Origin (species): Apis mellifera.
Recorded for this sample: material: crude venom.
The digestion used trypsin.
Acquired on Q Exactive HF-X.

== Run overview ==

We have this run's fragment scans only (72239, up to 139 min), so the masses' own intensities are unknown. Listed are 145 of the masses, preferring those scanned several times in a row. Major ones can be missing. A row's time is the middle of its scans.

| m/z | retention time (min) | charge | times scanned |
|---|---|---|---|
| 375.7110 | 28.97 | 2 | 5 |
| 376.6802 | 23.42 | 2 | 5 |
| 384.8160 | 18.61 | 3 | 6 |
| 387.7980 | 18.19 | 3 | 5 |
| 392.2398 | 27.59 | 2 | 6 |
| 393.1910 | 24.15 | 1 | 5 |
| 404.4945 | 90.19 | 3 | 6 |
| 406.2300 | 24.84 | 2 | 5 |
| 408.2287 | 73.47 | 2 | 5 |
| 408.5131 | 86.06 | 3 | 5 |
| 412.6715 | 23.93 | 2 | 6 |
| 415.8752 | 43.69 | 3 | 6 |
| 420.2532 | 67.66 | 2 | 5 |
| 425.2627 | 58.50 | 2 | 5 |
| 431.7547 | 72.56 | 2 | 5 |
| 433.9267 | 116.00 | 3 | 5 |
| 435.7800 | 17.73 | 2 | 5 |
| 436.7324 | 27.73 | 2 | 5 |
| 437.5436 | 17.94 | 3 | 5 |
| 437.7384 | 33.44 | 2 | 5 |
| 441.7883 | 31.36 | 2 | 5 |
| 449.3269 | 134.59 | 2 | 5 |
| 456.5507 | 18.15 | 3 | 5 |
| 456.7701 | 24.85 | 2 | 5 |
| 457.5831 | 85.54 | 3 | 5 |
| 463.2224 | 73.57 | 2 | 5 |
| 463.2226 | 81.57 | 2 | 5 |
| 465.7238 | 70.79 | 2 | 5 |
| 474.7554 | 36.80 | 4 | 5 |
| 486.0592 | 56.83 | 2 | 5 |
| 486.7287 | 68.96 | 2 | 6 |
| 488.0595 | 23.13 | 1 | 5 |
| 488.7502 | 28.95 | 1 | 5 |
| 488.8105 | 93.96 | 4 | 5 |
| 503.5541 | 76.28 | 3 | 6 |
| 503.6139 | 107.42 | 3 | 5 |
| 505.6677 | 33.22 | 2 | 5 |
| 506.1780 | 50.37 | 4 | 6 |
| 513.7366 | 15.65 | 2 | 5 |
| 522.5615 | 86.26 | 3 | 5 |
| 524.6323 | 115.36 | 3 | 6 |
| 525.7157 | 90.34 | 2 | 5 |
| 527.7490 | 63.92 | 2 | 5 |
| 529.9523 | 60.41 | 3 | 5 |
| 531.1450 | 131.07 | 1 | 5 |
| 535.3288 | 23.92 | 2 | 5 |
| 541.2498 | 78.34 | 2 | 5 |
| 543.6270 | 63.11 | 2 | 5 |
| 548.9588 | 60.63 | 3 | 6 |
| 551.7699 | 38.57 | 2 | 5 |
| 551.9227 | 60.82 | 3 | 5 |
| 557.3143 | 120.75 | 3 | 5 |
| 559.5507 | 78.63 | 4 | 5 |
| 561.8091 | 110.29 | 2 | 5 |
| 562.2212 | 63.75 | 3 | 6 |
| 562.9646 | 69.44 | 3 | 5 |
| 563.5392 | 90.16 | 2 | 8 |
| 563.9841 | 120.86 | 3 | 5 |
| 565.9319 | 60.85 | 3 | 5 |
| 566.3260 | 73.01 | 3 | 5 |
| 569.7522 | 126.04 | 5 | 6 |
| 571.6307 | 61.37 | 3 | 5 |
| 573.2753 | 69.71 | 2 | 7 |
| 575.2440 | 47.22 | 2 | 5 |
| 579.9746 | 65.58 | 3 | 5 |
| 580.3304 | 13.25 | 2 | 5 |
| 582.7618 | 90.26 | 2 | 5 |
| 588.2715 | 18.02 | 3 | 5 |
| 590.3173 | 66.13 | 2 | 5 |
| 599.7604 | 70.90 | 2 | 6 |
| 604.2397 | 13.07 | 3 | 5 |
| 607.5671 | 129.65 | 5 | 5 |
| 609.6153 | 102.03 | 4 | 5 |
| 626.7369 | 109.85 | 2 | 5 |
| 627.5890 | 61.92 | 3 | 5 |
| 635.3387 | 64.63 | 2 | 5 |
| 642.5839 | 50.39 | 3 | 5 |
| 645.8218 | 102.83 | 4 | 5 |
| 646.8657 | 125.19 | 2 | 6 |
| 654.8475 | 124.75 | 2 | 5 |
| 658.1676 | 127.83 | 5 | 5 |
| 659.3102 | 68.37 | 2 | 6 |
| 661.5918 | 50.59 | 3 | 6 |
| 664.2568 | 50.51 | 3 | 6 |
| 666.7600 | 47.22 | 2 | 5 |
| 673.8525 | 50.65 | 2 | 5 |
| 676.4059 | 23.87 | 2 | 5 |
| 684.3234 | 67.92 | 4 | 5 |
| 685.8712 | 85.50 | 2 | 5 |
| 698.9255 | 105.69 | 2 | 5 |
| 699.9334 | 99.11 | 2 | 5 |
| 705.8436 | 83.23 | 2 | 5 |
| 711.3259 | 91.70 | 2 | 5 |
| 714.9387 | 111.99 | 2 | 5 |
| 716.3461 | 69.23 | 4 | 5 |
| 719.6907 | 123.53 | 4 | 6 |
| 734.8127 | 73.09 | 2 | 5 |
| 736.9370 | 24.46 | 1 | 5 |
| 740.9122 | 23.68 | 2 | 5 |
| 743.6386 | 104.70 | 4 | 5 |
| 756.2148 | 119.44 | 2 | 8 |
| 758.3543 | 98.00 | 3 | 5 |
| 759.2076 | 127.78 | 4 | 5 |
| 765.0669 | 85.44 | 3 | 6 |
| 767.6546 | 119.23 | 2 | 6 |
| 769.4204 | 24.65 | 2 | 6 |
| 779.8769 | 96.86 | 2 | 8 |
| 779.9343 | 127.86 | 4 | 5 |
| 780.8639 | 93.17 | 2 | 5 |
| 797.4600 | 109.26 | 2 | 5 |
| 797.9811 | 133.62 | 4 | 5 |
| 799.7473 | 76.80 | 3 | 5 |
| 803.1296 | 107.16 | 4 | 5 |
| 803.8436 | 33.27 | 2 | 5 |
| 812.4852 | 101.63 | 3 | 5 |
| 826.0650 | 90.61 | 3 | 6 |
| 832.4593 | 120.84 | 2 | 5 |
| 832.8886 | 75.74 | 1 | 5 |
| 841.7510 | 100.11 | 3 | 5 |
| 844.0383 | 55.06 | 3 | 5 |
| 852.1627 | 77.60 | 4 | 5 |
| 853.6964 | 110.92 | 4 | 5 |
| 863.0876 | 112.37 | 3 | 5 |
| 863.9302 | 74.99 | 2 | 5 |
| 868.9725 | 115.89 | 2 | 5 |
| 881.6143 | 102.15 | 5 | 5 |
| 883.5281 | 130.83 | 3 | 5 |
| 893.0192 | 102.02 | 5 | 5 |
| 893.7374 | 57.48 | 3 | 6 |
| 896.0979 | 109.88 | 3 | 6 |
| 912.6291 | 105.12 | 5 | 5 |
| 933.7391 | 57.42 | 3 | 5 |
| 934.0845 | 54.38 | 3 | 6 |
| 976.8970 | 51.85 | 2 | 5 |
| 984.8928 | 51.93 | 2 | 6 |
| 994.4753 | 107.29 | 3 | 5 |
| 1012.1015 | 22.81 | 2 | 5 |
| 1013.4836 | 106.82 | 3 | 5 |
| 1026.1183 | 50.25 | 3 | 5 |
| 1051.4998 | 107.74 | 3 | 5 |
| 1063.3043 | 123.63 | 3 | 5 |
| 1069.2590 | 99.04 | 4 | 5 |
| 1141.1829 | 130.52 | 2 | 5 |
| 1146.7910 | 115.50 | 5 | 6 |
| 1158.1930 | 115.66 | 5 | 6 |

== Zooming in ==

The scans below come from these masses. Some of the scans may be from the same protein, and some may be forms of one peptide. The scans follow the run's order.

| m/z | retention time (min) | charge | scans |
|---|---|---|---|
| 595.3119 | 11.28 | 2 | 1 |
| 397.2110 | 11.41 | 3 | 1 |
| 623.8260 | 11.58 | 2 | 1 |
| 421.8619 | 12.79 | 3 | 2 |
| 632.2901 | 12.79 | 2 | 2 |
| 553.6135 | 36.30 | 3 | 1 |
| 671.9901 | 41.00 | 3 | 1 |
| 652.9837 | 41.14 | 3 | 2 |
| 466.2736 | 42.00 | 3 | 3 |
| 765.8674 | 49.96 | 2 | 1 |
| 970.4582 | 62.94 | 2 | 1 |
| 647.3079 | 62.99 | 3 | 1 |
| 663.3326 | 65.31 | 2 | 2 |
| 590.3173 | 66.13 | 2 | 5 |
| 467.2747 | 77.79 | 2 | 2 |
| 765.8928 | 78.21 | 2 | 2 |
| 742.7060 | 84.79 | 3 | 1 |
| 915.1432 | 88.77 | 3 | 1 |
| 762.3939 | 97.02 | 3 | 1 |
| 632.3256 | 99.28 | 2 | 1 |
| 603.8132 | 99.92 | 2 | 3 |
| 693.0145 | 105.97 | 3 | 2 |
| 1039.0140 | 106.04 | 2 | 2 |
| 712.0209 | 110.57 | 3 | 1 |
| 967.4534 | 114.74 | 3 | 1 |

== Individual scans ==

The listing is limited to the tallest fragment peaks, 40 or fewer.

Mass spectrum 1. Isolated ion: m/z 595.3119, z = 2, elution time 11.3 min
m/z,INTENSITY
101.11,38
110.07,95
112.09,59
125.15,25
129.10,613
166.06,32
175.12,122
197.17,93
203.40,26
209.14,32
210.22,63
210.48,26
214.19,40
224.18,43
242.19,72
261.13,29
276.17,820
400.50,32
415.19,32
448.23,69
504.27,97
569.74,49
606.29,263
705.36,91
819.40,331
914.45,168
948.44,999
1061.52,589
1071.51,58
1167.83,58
Peaks accounted for: 175.12 y1+, 276.17 y2+, 606.29 y5+, 705.36 y6+, 819.40 y7+, 948.44 y8+, 1061.52 y9+, 242.19 b2+, 914.45 b8+, 224.18 b2-H2O+, 101.11 a1+, 214.19 a2+, 112.09 R-NH3 immonium
Top candidate: KIENVNTDTR
Conf.: confident, 99%
From: Peptidyl-prolyl cis-trans isomerase (Ppib, A0A7M6UEA8)

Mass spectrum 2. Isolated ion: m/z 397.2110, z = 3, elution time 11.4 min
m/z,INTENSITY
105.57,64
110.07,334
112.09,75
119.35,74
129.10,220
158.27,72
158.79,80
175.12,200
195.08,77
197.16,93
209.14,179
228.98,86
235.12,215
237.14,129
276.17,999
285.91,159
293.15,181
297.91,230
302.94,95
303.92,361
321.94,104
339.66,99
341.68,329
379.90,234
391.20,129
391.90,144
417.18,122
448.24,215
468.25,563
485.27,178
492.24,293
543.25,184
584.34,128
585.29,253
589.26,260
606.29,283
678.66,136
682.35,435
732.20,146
The same neutral mass as scan 1, at another charge and at about the same time. Shared peaks include scan 1's y1+, y2+ and y5+.
Peaks accounted for: 175.12 y1+, 276.17 y2+, 391.20 y3+, 492.24 y4+, 606.29 y5+, 485.27 b4+, 584.34 b5+, 589.26 y5-NH3+, 468.25 b4-NH3+, 112.09 R-NH3 immonium
Top candidate: KIENVNTDTR
Conf.: confident, 99%
From: Peptidyl-prolyl cis-trans isomerase (Ppib, A0A7M6UEA8)

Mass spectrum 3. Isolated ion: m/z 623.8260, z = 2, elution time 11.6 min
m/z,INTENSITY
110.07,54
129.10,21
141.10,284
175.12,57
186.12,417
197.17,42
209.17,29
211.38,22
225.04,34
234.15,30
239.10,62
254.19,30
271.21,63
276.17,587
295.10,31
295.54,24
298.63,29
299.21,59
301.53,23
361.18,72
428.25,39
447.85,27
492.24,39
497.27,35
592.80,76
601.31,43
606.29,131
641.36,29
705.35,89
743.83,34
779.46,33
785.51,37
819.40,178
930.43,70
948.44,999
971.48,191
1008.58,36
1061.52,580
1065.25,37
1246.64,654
Relative to scan 2, the neutral mass is about 57.03 Da heavier. The peaks in common include that scan's y1+, y2+, y4+ and y5+. Shifted by that mass: that scan's b5+ to 641.36.
Peaks accounted for: 175.12 y1+, 276.17 y2+, 492.24 y4+, 606.29 y5+, 705.35 y6+, 819.40 y7+, 948.44 y8+, 1061.52 y9+, 299.21 b2+, 428.25 b3+, 641.36 b5+, 971.48 b8+, 930.43 y8-H2O+, 271.21 a2+, 1246.64 p+
Top candidate: K(+57.02)IENVNTDTR
Conf.: likely, 70%
Competing matches: (+57.02)-KIENVNTDTR, unlikely, 20%
From: Peptidyl-prolyl cis-trans isomerase (Ppib, A0A7M6UEA8)

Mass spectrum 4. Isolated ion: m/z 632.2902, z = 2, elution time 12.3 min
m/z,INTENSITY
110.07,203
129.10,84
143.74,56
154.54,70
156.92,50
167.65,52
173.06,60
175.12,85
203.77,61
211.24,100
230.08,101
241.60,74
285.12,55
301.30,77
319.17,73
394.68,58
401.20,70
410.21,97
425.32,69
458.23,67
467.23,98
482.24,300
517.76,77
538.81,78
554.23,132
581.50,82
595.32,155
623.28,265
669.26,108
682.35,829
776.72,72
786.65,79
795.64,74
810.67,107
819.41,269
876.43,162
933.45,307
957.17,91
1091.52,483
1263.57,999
Peaks accounted for: 175.12 y1+, 319.17 y3+, 482.24 y4+, 595.32 y5+, 682.35 y6+, 819.41 y7+, 410.21 y7++, 876.43 y8+, 933.45 y9+, 467.23 y9++, 517.76 y10++, 1091.52 y11+, 173.06 b2+, 230.08 b3+, 669.26 b8+, 401.20 y7-H2O++, 458.23 y9-H2O++, 623.28 p-H2O++, 1263.57 p+, 110.07 H immonium
Top candidate: GDGTGGHSIYGSR
Conf.: confident, 99%
From: Peptidyl-prolyl cis-trans isomerase (Ppib, A0A7M6UEA8)

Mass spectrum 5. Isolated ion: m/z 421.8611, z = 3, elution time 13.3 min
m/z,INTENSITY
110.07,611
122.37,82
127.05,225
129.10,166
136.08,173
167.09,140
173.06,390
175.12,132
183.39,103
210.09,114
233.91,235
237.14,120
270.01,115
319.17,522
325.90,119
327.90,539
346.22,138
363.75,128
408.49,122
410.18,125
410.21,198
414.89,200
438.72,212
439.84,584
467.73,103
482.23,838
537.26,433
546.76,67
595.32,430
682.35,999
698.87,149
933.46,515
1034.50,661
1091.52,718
The same neutral mass as scan 4, in a different charge state. Recurring here: scan 4's y1+, y3+, y4+, y5+, y6+, y7++, y9+ and y11+.
Peaks accounted for: 175.12 y1+, 319.17 y3+, 482.23 y4+, 595.32 y5+, 682.35 y6+, 410.21 y7++, 438.72 y8++, 933.46 y9+, 1034.50 y10+, 1091.52 y11+, 173.06 b2+, 537.26 y11-H2O++, 110.07 H immonium, 136.08 Y immonium
Top candidate: GDGTGGHSIYGSR
Conf.: confident, 99%
From: Peptidyl-prolyl cis-trans isomerase (Ppib, A0A7M6UEA8)

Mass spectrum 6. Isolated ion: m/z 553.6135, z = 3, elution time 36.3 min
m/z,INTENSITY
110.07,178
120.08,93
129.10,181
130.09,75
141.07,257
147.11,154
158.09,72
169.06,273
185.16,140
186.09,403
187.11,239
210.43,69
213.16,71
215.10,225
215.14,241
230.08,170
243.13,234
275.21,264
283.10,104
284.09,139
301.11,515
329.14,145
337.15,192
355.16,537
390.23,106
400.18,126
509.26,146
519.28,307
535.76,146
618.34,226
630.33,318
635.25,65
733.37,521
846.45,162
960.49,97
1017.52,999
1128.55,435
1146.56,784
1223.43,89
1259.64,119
Peaks accounted for: 147.11 y1+, 275.21 y2+, 390.23 y3+, 519.28 y4+, 618.34 y5+, 733.37 y6+, 846.45 y7+, 960.49 y8+, 1017.52 y9+, 509.26 y9++, 1146.56 y10+, 1259.64 y11+, 630.33 y11++, 186.09 b2+, 301.11 b3+, 400.18 b4+, 129.10 y1-H2O+, 130.09 y1-NH3+, 187.11 y3-NH3++, 1128.55 y10-H2O+, 169.06 b2-NH3+, 283.10 b3-H2O+, 284.09 b3-NH3+, 158.09 a2+, 185.16 int(VI-CO), 213.16 int(VI), 215.10 int(DV), 215.14 int(IE-CO), 230.08 int(ND), 243.13 int(IE), 329.14 int(NDV)
Top candidate: ANDVIEGNIDVEDKK
Conf.: confident, 99%
From: Odorant binding protein 14 precursor (Obp14, A0A8U0WQC3)

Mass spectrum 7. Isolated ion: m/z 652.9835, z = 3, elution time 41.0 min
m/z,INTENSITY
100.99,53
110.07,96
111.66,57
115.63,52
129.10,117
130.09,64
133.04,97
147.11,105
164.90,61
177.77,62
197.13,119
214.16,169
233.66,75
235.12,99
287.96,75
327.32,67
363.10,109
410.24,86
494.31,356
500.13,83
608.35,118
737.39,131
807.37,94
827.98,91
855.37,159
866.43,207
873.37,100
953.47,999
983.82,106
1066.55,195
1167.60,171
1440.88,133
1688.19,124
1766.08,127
Peaks accounted for: 147.11 y1+, 494.31 y4+, 608.35 y5+, 737.39 y6+, 866.43 y7+, 953.47 y8+, 1066.55 y9+, 1167.60 y10+, 129.10 y1-H2O+, 130.09 y1-NH3+, 410.24 b4-H2O+, 873.37 b8-H2O+, 214.16 a2+, 235.12 int(PH), 363.10 int(SDC(+57.02)), 110.07 H immonium, 133.04 C(cam) immonium
Top candidate: QLVSDC(+57.02)STISEENPHLK
Conf.: confident, 99%
From: Odorant binding protein 14 precursor (Obp14, A0A8U0WQC3)

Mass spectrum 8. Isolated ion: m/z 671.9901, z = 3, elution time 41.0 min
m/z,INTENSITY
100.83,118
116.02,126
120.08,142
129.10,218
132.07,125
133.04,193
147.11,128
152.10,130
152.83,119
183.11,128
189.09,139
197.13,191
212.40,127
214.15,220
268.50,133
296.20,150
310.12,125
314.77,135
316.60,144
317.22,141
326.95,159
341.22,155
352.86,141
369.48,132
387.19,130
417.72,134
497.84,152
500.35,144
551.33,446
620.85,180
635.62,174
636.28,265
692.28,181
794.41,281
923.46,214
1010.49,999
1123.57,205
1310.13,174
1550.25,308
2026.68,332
Peaks accounted for: 147.11 y1+, 551.33 y4+, 794.41 y6+, 923.46 y7+, 1010.49 y8+, 1123.57 y9+, 341.22 b3+, 129.10 y1-H2O+, 214.15 a2+, 133.04 C(cam) immonium
Top candidate: QLVSDC(+57.02)STISEENPH(+57.02)LK
Conf.: unlikely, 30%
From: Odorant binding protein 14 precursor (Obp14, A0A8U0WQC3), if the peptide is right

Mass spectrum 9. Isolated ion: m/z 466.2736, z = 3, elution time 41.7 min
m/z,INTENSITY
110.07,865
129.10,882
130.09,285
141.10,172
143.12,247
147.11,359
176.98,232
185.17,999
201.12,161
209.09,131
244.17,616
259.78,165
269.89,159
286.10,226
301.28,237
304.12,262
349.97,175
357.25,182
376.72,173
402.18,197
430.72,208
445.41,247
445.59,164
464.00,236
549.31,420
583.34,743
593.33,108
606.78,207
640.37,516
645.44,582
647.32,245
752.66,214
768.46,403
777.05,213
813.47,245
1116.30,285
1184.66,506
Peaks accounted for: 147.11 y1+, 583.34 y5+, 768.46 y6+, 549.31 y9++, 1184.66 y10+, 129.10 y1-H2O+, 130.09 y1-NH3+, 185.17 a2+, 286.10 int(SSE-H2O), 304.12 int(SSE)
Top candidate: IVSSELK(+57.02)PPEIK
Conf.: unlikely, 20%
Competing matches: IVSSELKPPE(+57.02)IK, unlikely, 15%
From: Uncharacterized protein LOC102655788 (LOC102655788, A0A7M7GP09), if the peptide is right

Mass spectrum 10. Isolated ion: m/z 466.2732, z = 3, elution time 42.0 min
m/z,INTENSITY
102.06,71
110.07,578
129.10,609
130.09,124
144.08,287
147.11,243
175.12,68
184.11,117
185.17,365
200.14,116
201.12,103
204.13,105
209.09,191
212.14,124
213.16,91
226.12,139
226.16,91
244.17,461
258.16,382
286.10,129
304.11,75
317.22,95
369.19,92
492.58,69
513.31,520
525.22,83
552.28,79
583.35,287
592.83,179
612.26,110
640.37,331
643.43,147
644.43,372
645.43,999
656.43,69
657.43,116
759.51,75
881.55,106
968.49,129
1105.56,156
Peaks accounted for: 147.11 y1+, 583.35 y5+, 881.55 y7+, 592.83 y10++, 213.16 b2+, 129.10 y1-H2O+, 130.09 y1-NH3+, 185.17 a2+, 102.06 E immonium
Top candidate: IVSSELK(+57.02)PPEIK
Conf.: unlikely, 15%
Competing matches: IVSSELKPPE(+57.02)IK, unlikely, 15%
From: Uncharacterized protein LOC102655788 (LOC102655788, A0A7M7GP09), if the peptide is right

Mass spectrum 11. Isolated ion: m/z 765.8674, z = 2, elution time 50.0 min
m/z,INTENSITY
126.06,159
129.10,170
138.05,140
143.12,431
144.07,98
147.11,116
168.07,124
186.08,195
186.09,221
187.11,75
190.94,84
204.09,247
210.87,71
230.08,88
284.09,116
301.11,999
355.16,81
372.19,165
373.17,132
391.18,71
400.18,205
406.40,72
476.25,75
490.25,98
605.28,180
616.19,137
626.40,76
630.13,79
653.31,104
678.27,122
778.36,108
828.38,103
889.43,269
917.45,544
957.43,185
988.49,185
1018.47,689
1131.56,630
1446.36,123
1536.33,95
Against scan 6, this peptide measures about 128.10 Da lighter. Recurring here: scan 6's b2+, b3+, b4+ and y1+. Shifted by that mass: scan 6's y4+ to 391.18 (y3+ here), y5+ to 490.25 (y4+ here), y6+ to 605.28 (y5+ here), y9+ to 889.43 (y8+ here), y10+ to 1018.47 (y9+ here).
Peaks accounted for: 147.11 y1+, 391.18 y3+, 490.25 y4+, 605.28 y5+, 889.43 y8+, 1018.47 y9+, 1131.56 y10+, 186.09 b2+, 301.11 b3+, 400.18 b4+, 129.10 y1-H2O+, 373.17 y3-H2O+, 284.09 b3-NH3+, 372.19 a4+, 230.08 int(ND)
Top candidate: ANDVIEGNIDVEDK
Conf.: confident, 99%
From: Odorant binding protein 14 precursor (Obp14, A0A8U0WQC3)

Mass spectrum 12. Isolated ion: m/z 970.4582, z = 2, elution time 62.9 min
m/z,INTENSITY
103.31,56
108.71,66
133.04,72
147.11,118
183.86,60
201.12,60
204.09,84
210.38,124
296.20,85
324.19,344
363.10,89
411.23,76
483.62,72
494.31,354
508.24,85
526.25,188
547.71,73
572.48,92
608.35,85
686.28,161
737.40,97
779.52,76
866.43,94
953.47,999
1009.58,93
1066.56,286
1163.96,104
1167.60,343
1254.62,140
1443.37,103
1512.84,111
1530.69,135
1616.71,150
Relative to scan 7, this peptide measures about 17.03 Da lighter. Recurring here: that scan's y1+, y4+, y5+, y6+, y7+, y8+, y9+ and y10+.
Peaks accounted for: 147.11 y1+, 494.31 y4+, 608.35 y5+, 737.40 y6+, 866.43 y7+, 953.47 y8+, 1066.56 y9+, 1167.60 y10+, 1254.62 y11+, 1616.71 y14+, 324.19 b3+, 411.23 b4+, 526.25 b5+, 686.28 b6+, 508.24 b5-H2O+, 296.20 a3+, 363.10 int(SDC(+57.02)), 133.04 C(cam) immonium
Top candidate: (-17.03)-QLVSDC(+57.02)STISEENPHLK
Conf.: confident, 99%
From: Odorant binding protein 14 precursor (Obp14, A0A8U0WQC3)

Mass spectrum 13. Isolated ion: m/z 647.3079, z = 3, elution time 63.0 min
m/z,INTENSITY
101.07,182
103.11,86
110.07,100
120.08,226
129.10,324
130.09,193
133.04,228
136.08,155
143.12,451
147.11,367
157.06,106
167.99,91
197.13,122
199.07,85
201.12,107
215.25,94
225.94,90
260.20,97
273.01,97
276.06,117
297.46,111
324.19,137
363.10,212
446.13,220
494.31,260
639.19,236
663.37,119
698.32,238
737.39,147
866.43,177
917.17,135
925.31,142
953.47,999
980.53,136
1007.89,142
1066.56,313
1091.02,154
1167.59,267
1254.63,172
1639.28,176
The same neutral mass as scan 12, in a different charge state and at about the same time. Shared peaks include that scan's y1+, y4+, y6+, y7+, y8+, y9+, y10+ and y11+.
Peaks accounted for: 147.11 y1+, 260.20 y2+, 494.31 y4+, 737.39 y6+, 866.43 y7+, 953.47 y8+, 1066.56 y9+, 1167.59 y10+, 1254.63 y11+, 324.19 b3+, 129.10 y1-H2O+, 130.09 y1-NH3+, 197.13 a2+, 201.12 int(IS), 276.06 int(DC(+57.02)), 363.10 int(SDC(+57.02)), 101.07 Q immonium, 110.07 H immonium, 133.04 C(cam) immonium
Top candidate: (-17.03)-QLVSDC(+57.02)STISEENPHLK
Conf.: confident, 99%
From: Odorant binding protein 14 precursor (Obp14, A0A8U0WQC3)

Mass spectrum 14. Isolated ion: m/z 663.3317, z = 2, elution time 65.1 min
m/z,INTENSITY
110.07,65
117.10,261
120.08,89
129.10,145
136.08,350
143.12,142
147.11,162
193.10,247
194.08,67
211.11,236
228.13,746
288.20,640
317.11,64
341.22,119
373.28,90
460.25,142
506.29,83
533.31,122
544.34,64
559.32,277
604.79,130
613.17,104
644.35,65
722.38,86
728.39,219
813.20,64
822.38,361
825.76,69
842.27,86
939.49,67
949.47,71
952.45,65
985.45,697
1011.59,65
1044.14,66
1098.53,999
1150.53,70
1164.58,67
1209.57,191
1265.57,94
Peaks accounted for: 147.11 y1+, 373.28 y3+, 533.31 y4+, 822.38 y6+, 985.45 y7+, 1098.53 y8+, 228.13 b2+, 341.22 b3+, 129.10 y1-H2O+, 1209.57 y9-NH3+, 604.79 y9-H2O++, 211.11 b2-NH3+, 136.08 Y immonium
Top candidate: VQLYC(+57.02)EC(+57.02)ILK
Conf.: confident, 99%
From: Odorant binding protein 14 precursor (Obp14, A0A8U0WQC3)

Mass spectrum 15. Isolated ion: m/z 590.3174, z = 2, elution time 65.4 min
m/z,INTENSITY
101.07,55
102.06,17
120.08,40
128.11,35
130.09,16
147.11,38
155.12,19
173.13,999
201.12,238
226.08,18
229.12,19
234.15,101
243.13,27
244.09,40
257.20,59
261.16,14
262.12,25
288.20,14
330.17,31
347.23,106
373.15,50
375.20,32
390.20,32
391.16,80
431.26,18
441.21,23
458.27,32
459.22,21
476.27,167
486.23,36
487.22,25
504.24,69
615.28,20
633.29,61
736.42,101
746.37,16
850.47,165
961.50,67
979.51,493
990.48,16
Peaks accounted for: 147.11 y1+, 234.15 y2+, 347.23 y3+, 476.27 y4+, 736.42 y6+, 850.47 y7+, 979.51 y8+, 201.12 b2+, 330.17 b3+, 130.09 y1-NH3+, 961.50 y8-H2O+, 173.13 a2+, 226.08 int(EN-H2O), 229.12 int(VE), 243.13 int(IE), 244.09 int(EN), 261.16 int(FI), 262.12 int(NF), 373.15 int(ENF-H2O), 375.20 int(NFI), 390.20 int(FIE), 391.16 int(ENF), 504.24 int(ENFI), 102.06 E immonium, 120.08 F immonium
Top candidate: TVENFIELSK
Conf.: confident, 99%
From: Peptidyl-prolyl cis-trans isomerase (Ppib, A0A7M6UEA8)

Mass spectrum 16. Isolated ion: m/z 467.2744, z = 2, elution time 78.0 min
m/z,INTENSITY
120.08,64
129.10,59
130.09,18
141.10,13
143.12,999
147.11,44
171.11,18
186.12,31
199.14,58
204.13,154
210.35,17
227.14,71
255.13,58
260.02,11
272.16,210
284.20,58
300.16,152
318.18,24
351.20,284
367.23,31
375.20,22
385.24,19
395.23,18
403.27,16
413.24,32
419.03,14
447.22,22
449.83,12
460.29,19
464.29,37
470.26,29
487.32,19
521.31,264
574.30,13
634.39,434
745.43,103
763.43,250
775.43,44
Peaks accounted for: 147.11 y1+, 204.13 y2+, 351.20 y3+, 464.29 y4+, 521.31 y5+, 634.39 y6+, 763.43 y7+, 171.11 b1+, 300.16 b2+, 413.24 b3+, 470.26 b4+, 129.10 y1-H2O+, 130.09 y1-NH3+, 186.12 y2-H2O+, 745.43 y7-H2O+, 395.23 b3-H2O+, 143.12 a1+, 272.16 a2+, 385.24 a3+, 284.20 int(IGL), 318.18 int(GLF), 375.20 int(GLFG), 120.08 F immonium
Top candidate: (+57.02)-IEIGLFGK
Conf.: likely, 80%
From: Peptidyl-prolyl cis-trans isomerase (Ppib, A0A7M6UEA8), if the peptide is right

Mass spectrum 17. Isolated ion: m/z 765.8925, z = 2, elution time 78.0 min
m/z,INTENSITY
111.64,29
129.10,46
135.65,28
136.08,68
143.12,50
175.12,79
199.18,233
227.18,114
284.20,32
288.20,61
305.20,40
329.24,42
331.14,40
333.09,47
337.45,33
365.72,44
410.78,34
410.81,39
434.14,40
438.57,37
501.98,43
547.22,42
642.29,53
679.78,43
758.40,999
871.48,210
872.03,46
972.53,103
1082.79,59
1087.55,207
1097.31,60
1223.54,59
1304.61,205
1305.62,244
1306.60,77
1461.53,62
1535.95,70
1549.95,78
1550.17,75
Peaks accounted for: 175.12 y1+, 758.40 y6+, 871.48 y7+, 972.53 y8+, 1087.55 y9+, 1304.61 y11+, 227.18 b2+, 284.20 b3+, 642.29 b6-H2O+, 199.18 a2+, 331.14 int(LGC(+57.02)), 333.09 int(GC(+57.02)D), 1305.62 y11+ iso1
Top candidate: ILGC(+57.02)DTLPC(+57.02)NLVR
Conf.: confident, 99%
From: NPC intracellular cholesterol transporter 2 (724386, A0A7M7G1N6)

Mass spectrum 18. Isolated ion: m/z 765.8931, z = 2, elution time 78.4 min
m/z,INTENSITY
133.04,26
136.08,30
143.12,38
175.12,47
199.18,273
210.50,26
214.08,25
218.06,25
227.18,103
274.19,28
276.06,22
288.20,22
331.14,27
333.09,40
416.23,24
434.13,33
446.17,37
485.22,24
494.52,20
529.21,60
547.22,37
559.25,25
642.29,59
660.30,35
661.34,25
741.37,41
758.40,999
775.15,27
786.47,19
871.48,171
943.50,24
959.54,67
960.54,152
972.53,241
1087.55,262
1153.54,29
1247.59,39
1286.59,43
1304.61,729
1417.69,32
Same precursor as scan 17 and at about the same time. The peaks in common include scan 17's b2+, y1+, y6+, y7+, y8+, y9+ and y11+.
Peaks accounted for: 175.12 y1+, 274.19 y2+, 661.34 y5+, 758.40 y6+, 871.48 y7+, 972.53 y8+, 1087.55 y9+, 1247.59 y10+, 1304.61 y11+, 1417.69 y12+, 227.18 b2+, 559.25 b5+, 660.30 b6+, 741.37 y6-NH3+, 1286.59 y11-H2O+, 642.29 b6-H2O+, 199.18 a2+, 218.06 int(GC(+57.02)), 276.06 int(C(+57.02)D), 331.14 int(LGC(+57.02)), 333.09 int(GC(+57.02)D), 434.13 int(GC(+57.02)DT), 446.17 int(LGC(+57.02)D), 485.22 int(LPC(+57.02)N), 133.04 C(cam) immonium
Top candidate: ILGC(+57.02)DTLPC(+57.02)NLVR
Conf.: confident, 99%
From: NPC intracellular cholesterol transporter 2 (724386, A0A7M7G1N6)

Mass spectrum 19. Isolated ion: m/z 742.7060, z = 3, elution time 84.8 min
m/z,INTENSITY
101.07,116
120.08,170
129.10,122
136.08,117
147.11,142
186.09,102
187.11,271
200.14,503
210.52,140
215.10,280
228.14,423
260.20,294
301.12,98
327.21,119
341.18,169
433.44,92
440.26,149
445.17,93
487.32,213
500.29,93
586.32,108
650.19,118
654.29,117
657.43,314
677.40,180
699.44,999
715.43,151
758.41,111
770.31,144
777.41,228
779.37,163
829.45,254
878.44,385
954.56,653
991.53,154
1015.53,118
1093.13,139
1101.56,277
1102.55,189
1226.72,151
Peaks accounted for: 147.11 y1+, 260.20 y2+, 586.32 y4+, 758.41 y6+, 829.45 y7+, 1101.56 y10+, 228.14 b2+, 327.21 b3+, 129.10 y1-H2O+, 200.14 a2+, 101.07 Q immonium, 136.08 Y immonium
Top candidate: NLVNGQC(+57.02)PLQSGQAATYYLK isolated at M+1
Conf.: likely, 65%
Competing matches: NLVN(+0.98)GQC(+57.02)PLQSGQAATYYLK, unlikely, 20%
From: NPC intracellular cholesterol transporter 2 (724386, A0A7M7G1N6)

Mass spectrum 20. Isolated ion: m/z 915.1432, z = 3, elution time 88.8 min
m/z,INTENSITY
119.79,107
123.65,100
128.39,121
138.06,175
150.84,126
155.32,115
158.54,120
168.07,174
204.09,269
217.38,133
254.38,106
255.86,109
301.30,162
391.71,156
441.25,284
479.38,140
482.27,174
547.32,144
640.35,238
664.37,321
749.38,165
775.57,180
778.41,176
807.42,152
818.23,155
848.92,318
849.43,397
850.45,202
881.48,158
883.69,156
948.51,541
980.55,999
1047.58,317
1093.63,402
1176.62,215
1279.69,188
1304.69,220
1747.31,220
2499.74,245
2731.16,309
Peaks accounted for: 664.37 y6+, 778.41 y7+, 948.51 y9+, 1047.58 y10+, 1176.62 y11+, 1304.69 y13+, 482.27 b4+, 391.71 b6++, 881.48 b7+, 441.25 b7++, 980.55 b8+, 1093.63 b9+, 547.32 b9++, 1279.69 b11+, 640.35 b11++, 848.92 b15++
Top candidate: DRPIK(+57.02)DVVIADC(+57.02)GAEVVANPFSVSK
Conf.: possible, 45%
Competing matches: DRPIKD(+57.02)VVIADC(+57.02)GAEVVANPFSVSK, unlikely, 30%
From: Peptidyl-prolyl cis-trans isomerase (Ppib, A0A7M6UEA8), if the peptide is right

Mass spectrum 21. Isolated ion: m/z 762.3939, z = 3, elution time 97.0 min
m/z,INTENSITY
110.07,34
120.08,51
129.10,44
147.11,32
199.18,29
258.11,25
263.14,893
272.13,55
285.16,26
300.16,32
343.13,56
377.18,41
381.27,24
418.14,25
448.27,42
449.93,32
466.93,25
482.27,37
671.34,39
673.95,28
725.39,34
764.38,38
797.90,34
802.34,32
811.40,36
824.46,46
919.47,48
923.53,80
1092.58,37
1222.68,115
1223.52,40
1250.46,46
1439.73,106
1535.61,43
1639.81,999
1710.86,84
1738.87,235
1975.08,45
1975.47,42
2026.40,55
Peaks accounted for: 263.14 y2+, 377.18 y3+, 272.13 b2+, 482.27 b4+, 725.39 b6+, 824.46 b7+, 923.53 b8+, 1222.68 b11+, 1439.73 b13+, 1639.81 b15+, 1738.87 b16+, 919.47 b17++, 811.40 b15-H2O++, 258.11 int(GAE), 300.16 int(IAD), 418.14 int(C(+57.02)GAE), 120.08 F immonium
Top candidate: DRPIKDVVIADC(+57.02)GAEVVANPF
Conf.: confident, 99%
From: Peptidyl-prolyl cis-trans isomerase (Ppib, A0A7M6UEA8)

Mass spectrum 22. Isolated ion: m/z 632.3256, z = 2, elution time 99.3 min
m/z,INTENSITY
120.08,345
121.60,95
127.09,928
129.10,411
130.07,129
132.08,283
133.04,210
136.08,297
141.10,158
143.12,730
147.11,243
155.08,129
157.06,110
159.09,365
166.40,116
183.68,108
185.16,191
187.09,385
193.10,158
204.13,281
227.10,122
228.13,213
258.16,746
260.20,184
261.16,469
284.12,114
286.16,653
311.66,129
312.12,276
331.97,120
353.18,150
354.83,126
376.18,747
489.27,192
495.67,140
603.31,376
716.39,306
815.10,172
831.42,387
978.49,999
Peaks accounted for: 147.11 y1+, 204.13 y2+, 376.18 y3+, 489.27 y4+, 603.31 y5+, 716.39 y6+, 831.42 y7+, 978.49 y8+, 286.16 b2+, 129.10 y1-H2O+, 258.16 a2+, 228.13 int(IN), 120.08 F immonium, 159.09 W immonium
Top candidate: VWFDINID(+57.02)GK
Conf.: likely, 65%
From: Peptidyl-prolyl cis-trans isomerase (Ppib, A0A7M6UEA8), if the peptide is right

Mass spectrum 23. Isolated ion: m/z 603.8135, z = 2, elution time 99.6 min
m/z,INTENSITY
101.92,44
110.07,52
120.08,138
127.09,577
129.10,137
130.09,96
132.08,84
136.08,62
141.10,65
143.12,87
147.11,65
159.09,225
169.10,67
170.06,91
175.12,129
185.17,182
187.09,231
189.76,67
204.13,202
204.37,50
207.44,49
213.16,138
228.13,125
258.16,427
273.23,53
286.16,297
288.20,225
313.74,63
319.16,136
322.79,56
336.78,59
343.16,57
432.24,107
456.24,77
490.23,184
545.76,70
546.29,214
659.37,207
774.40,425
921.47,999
Peaks accounted for: 147.11 y1+, 204.13 y2+, 319.16 y3+, 432.24 y4+, 546.29 y5+, 659.37 y6+, 774.40 y7+, 921.47 y8+, 286.16 b2+, 129.10 y1-H2O+, 130.09 y1-NH3+, 545.76 y9-NH3++, 258.16 a2+, 228.13 int(IN), 343.16 int(DIN), 456.24 int(DINI), 490.23 int(FDIN), 120.08 F immonium, 159.09 W immonium
Top candidate: VWFDINIDGK
Conf.: confident, 99%
From: Peptidyl-prolyl cis-trans isomerase (Ppib, A0A7M6UEA8)

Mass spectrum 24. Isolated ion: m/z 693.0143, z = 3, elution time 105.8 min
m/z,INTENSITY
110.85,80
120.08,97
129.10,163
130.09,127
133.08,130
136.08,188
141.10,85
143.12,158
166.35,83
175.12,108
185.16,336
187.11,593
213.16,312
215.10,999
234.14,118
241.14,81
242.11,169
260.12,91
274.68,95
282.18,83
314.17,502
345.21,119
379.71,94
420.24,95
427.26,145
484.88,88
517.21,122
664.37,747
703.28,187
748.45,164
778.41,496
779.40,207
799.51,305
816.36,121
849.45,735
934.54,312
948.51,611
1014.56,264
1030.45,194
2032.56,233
Peaks accounted for: 234.14 y2+, 420.24 y4+, 664.37 y6+, 778.41 y7+, 849.45 y8+, 948.51 y9+, 215.10 b2+, 314.17 b3+, 427.26 b4+, 1030.45 b10+, 129.10 y1-H2O+, 130.09 y1-NH3+, 187.11 a2+, 185.16 int(VI-CO), 213.16 int(VI), 120.08 F immonium
Top candidate: DVVIADC(+57.02)GAEVVANPFSVSK
Conf.: confident, 99%
From: Peptidyl-prolyl cis-trans isomerase (Ppib, A0A7M6UEA8)

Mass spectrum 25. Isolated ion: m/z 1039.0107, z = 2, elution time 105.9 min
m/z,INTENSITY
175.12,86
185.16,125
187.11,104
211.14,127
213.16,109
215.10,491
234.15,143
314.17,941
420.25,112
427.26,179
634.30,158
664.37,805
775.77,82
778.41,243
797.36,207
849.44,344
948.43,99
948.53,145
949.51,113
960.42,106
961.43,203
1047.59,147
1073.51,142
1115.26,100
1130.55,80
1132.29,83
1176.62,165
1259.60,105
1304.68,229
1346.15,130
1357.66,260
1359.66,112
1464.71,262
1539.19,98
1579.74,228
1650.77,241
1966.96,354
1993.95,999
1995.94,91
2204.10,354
Same neutral mass as scan 24, in a different charge state and at about the same time. Shared peaks include scan 24's b3+, b4+, y2+, y4+, y6+, y7+, y8+ and y9+.
Peaks accounted for: 234.15 y2+, 420.25 y4+, 664.37 y6+, 778.41 y7+, 849.44 y8+, 948.53 y9+, 1047.59 y10+, 1176.62 y11+, 1304.68 y13+, 1464.71 y14+, 1579.74 y15+, 1650.77 y16+, 215.10 b2+, 314.17 b3+, 427.26 b4+, 187.11 a2+, 185.16 int(VI-CO), 213.16 int(VI)
Top candidate: DVVIADC(+57.02)GAEVVANPFSVSK
Conf.: probable, 90%
From: Peptidyl-prolyl cis-trans isomerase (Ppib, A0A7M6UEA8)

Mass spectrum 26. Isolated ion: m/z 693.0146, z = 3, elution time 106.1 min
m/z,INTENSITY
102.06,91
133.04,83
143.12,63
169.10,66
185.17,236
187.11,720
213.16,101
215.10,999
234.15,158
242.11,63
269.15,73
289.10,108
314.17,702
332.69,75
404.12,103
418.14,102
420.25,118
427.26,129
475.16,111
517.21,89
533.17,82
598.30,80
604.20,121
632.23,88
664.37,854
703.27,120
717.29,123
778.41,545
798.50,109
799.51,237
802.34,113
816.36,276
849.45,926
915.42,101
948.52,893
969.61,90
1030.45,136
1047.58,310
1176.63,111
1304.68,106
Same precursor as scan 24 and at about the same time. The peaks in common include scan 24's b4+, b10+, y2+, y4+, y6+, y7+, y8+ and y9+.
Peaks accounted for: 234.15 y2+, 420.25 y4+, 664.37 y6+, 332.69 y6++, 778.41 y7+, 849.45 y8+, 948.52 y9+, 1047.58 y10+, 1176.63 y11+, 1304.68 y13+, 215.10 b2+, 314.17 b3+, 427.26 b4+, 1030.45 b10+, 187.11 a2+, 185.17 int(VI-CO), 213.16 int(VI), 289.10 int(C(+57.02)GA), 404.12 int(ADC(+57.02)G), 418.14 int(C(+57.02)GAE), 102.06 E immonium, 133.04 C(cam) immonium
Top candidate: DVVIADC(+57.02)GAEVVANPFSVSK
Conf.: confident, 99%
From: Peptidyl-prolyl cis-trans isomerase (Ppib, A0A7M6UEA8)

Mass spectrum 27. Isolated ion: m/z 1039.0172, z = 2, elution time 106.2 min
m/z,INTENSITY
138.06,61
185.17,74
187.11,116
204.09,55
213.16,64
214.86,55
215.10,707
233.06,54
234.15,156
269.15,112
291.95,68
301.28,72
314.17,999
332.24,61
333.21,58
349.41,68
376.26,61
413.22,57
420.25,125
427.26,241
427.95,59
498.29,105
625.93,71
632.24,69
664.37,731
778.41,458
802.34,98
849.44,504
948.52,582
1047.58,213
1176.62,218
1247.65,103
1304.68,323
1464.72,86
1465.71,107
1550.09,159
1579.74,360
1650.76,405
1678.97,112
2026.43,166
Same neutral mass as scan 24, in a different charge state and at about the same time. The peaks in common include scan 24's b3+, b4+, y2+, y4+, y6+, y7+, y8+ and y9+.
Peaks accounted for: 234.15 y2+, 333.21 y3+, 420.25 y4+, 664.37 y6+, 778.41 y7+, 849.44 y8+, 948.52 y9+, 1047.58 y10+, 1176.62 y11+, 1247.65 y12+, 1304.68 y13+, 1464.72 y14+, 1579.74 y15+, 1650.76 y16+, 215.10 b2+, 314.17 b3+, 427.26 b4+, 498.29 b5+, 187.11 a2+, 185.17 int(VI-CO), 213.16 int(VI), 1465.71 y14+ iso1
Top candidate: DVVIADC(+57.02)GAEVVANPFSVSK
Conf.: confident, 99%
From: Peptidyl-prolyl cis-trans isomerase (Ppib, A0A7M6UEA8)

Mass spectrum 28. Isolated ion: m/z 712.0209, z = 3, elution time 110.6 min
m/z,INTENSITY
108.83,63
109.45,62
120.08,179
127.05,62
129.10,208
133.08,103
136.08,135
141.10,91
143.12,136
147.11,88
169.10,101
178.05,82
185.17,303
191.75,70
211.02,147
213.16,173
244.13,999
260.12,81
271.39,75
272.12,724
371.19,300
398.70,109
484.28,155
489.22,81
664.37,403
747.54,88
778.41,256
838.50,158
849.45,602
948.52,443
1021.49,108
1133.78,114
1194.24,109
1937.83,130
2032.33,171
Peaks accounted for: 147.11 y1+, 664.37 y6+, 778.41 y7+, 849.45 y8+, 948.52 y9+, 272.12 b2+, 371.19 b3+, 484.28 b4+, 129.10 y1-H2O+, 244.13 a2+, 185.17 int(VI-CO), 213.16 int(VI), 120.08 F immonium
Top candidate: (+57.02)-DVVIADC(+57.02)GAEVVANPFSVSK
Conf.: unlikely, 20%
Competing matches: D(+57.02)VVIADC(+57.02)GAEVVANPFSVSK, unlikely, 20%
From: Peptidyl-prolyl cis-trans isomerase (Ppib, A0A7M6UEA8), if the peptide is right

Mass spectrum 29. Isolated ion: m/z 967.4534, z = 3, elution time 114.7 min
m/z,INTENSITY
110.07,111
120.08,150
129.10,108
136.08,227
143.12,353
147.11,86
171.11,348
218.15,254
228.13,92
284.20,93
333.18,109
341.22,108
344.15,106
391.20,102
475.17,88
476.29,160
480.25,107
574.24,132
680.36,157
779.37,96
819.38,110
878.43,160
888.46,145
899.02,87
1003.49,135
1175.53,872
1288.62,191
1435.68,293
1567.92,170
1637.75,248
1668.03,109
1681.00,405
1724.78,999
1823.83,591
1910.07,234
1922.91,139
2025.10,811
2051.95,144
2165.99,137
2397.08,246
Peaks accounted for: 147.11 y1+, 218.15 y2+, 333.18 y3+, 480.25 y4+, 680.36 y6+, 888.46 y8+, 1003.49 y9+, 1175.53 y11+, 1288.62 y12+, 1435.68 y13+, 1637.75 y15+, 819.38 y15++, 1724.78 y16+, 1823.83 y17+, 1922.91 y18+, 2051.95 y19+, 2397.08 y22+, 171.11 b2+, 284.20 b3+, 341.22 b4+, 129.10 y1-H2O+, 143.12 a2+, 344.15 int(DEV), 475.17 int(TEDE), 110.07 H immonium, 120.08 F immonium, 136.08 Y immonium
Top candidate: GILGYTEDEVVSSDFIGDDHASIFDAK
Conf.: confident, 99%
From: Glyceraldehyde-3-phosphate dehydrogenase (410122, A0A088AHC8)

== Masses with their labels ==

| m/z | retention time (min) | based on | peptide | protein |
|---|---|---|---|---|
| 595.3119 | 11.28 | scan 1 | KIENVNTDTR | Ppib |
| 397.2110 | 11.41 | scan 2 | KIENVNTDTR | Ppib |
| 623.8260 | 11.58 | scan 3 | K(+57.02)IENVNTDTR (site uncertain) | Ppib |
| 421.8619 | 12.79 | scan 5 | GDGTGGHSIYGSR | Ppib |
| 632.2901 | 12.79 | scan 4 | GDGTGGHSIYGSR | Ppib |
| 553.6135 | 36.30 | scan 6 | ANDVIEGNIDVEDKK | Obp14 |
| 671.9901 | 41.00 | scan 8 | QLVSDC(+57.02)STISEENPH(+57.02)LK (only a guess) | Obp14, if the peptide is right |
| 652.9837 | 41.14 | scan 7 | QLVSDC(+57.02)STISEENPHLK | Obp14 |
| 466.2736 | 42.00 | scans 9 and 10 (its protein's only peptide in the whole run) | IVSSELK(+57.02)PPEIK (only a guess) | Uncharacterized protein LOC102655788 (A0A7M7GP09), if the peptide is right (rests on one peptide) |
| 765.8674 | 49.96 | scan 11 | ANDVIEGNIDVEDK | Obp14 |
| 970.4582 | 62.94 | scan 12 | (-17.03)-QLVSDC(+57.02)STISEENPHLK | Obp14 |
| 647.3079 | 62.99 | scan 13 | (-17.03)-QLVSDC(+57.02)STISEENPHLK | Obp14 |
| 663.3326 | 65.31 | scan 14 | VQLYC(+57.02)EC(+57.02)ILK | Obp14 |
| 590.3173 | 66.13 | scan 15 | TVENFIELSK | Ppib |
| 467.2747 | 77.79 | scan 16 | (+57.02)-IEIGLFGK (uncertain) | Ppib, if the peptide is right |
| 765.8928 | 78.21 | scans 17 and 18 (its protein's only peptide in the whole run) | ILGC(+57.02)DTLPC(+57.02)NLVR | NPC intracellular cholesterol transporter 2 (A0A7M7G1N6) (rests on one peptide) |
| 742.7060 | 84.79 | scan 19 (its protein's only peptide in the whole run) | NLVNGQC(+57.02)PLQSGQAATYYLK isolated at M+1 (uncertain) | NPC intracellular cholesterol transporter 2 (A0A7M7G1N6) (rests on one peptide) |
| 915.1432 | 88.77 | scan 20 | DRPIK(+57.02)DVVIADC(+57.02)GAEVVANPFSVSK (only a guess) | Ppib, if the peptide is right |
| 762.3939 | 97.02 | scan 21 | DRPIKDVVIADC(+57.02)GAEVVANPF | Ppib |
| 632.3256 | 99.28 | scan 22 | VWFDINID(+57.02)GK (uncertain) | Ppib, if the peptide is right |
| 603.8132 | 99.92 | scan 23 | VWFDINIDGK | Ppib |
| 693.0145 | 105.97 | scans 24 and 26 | DVVIADC(+57.02)GAEVVANPFSVSK | Ppib |
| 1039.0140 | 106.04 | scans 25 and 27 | DVVIADC(+57.02)GAEVVANPFSVSK | Ppib |
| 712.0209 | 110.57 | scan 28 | (+57.02)-DVVIADC(+57.02)GAEVVANPFSVSK (only a guess) | Ppib, if the peptide is right |
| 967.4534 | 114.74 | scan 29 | GILGYTEDEVVSSDFIGDDHASIFDAK | Glyceraldehyde-3-phosphate dehydrogenase (A0A088AHC8) |

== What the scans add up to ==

- Scans 1, 2, 3, 4, 5, 15, 21, 23, 24, 25, 26 and 27: 6 peptides of Peptidyl-prolyl cis-trans isomerase (Ppib, A0A7M6UEA8). These scans cover residues 32-41, 58-67, 96-108 and 167-201 of its 206 residues. Scans 16, 20, 22 and 28 may belong here too.
- Scans 6, 7, 11, 12, 13 and 14: 4 peptides of Odorant binding protein 14 precursor (Obp14, A0A8U0WQC3). These scans cover residues 44-68 and 99-115 of its 135 residues. Scan 8 may belong here too.
- Scans 17, 18 and 19: 2 peptides of NPC intracellular cholesterol transporter 2 (724386, A0A7M7G1N6). These scans cover residues 36-48 and 92-111 of its 148 residues.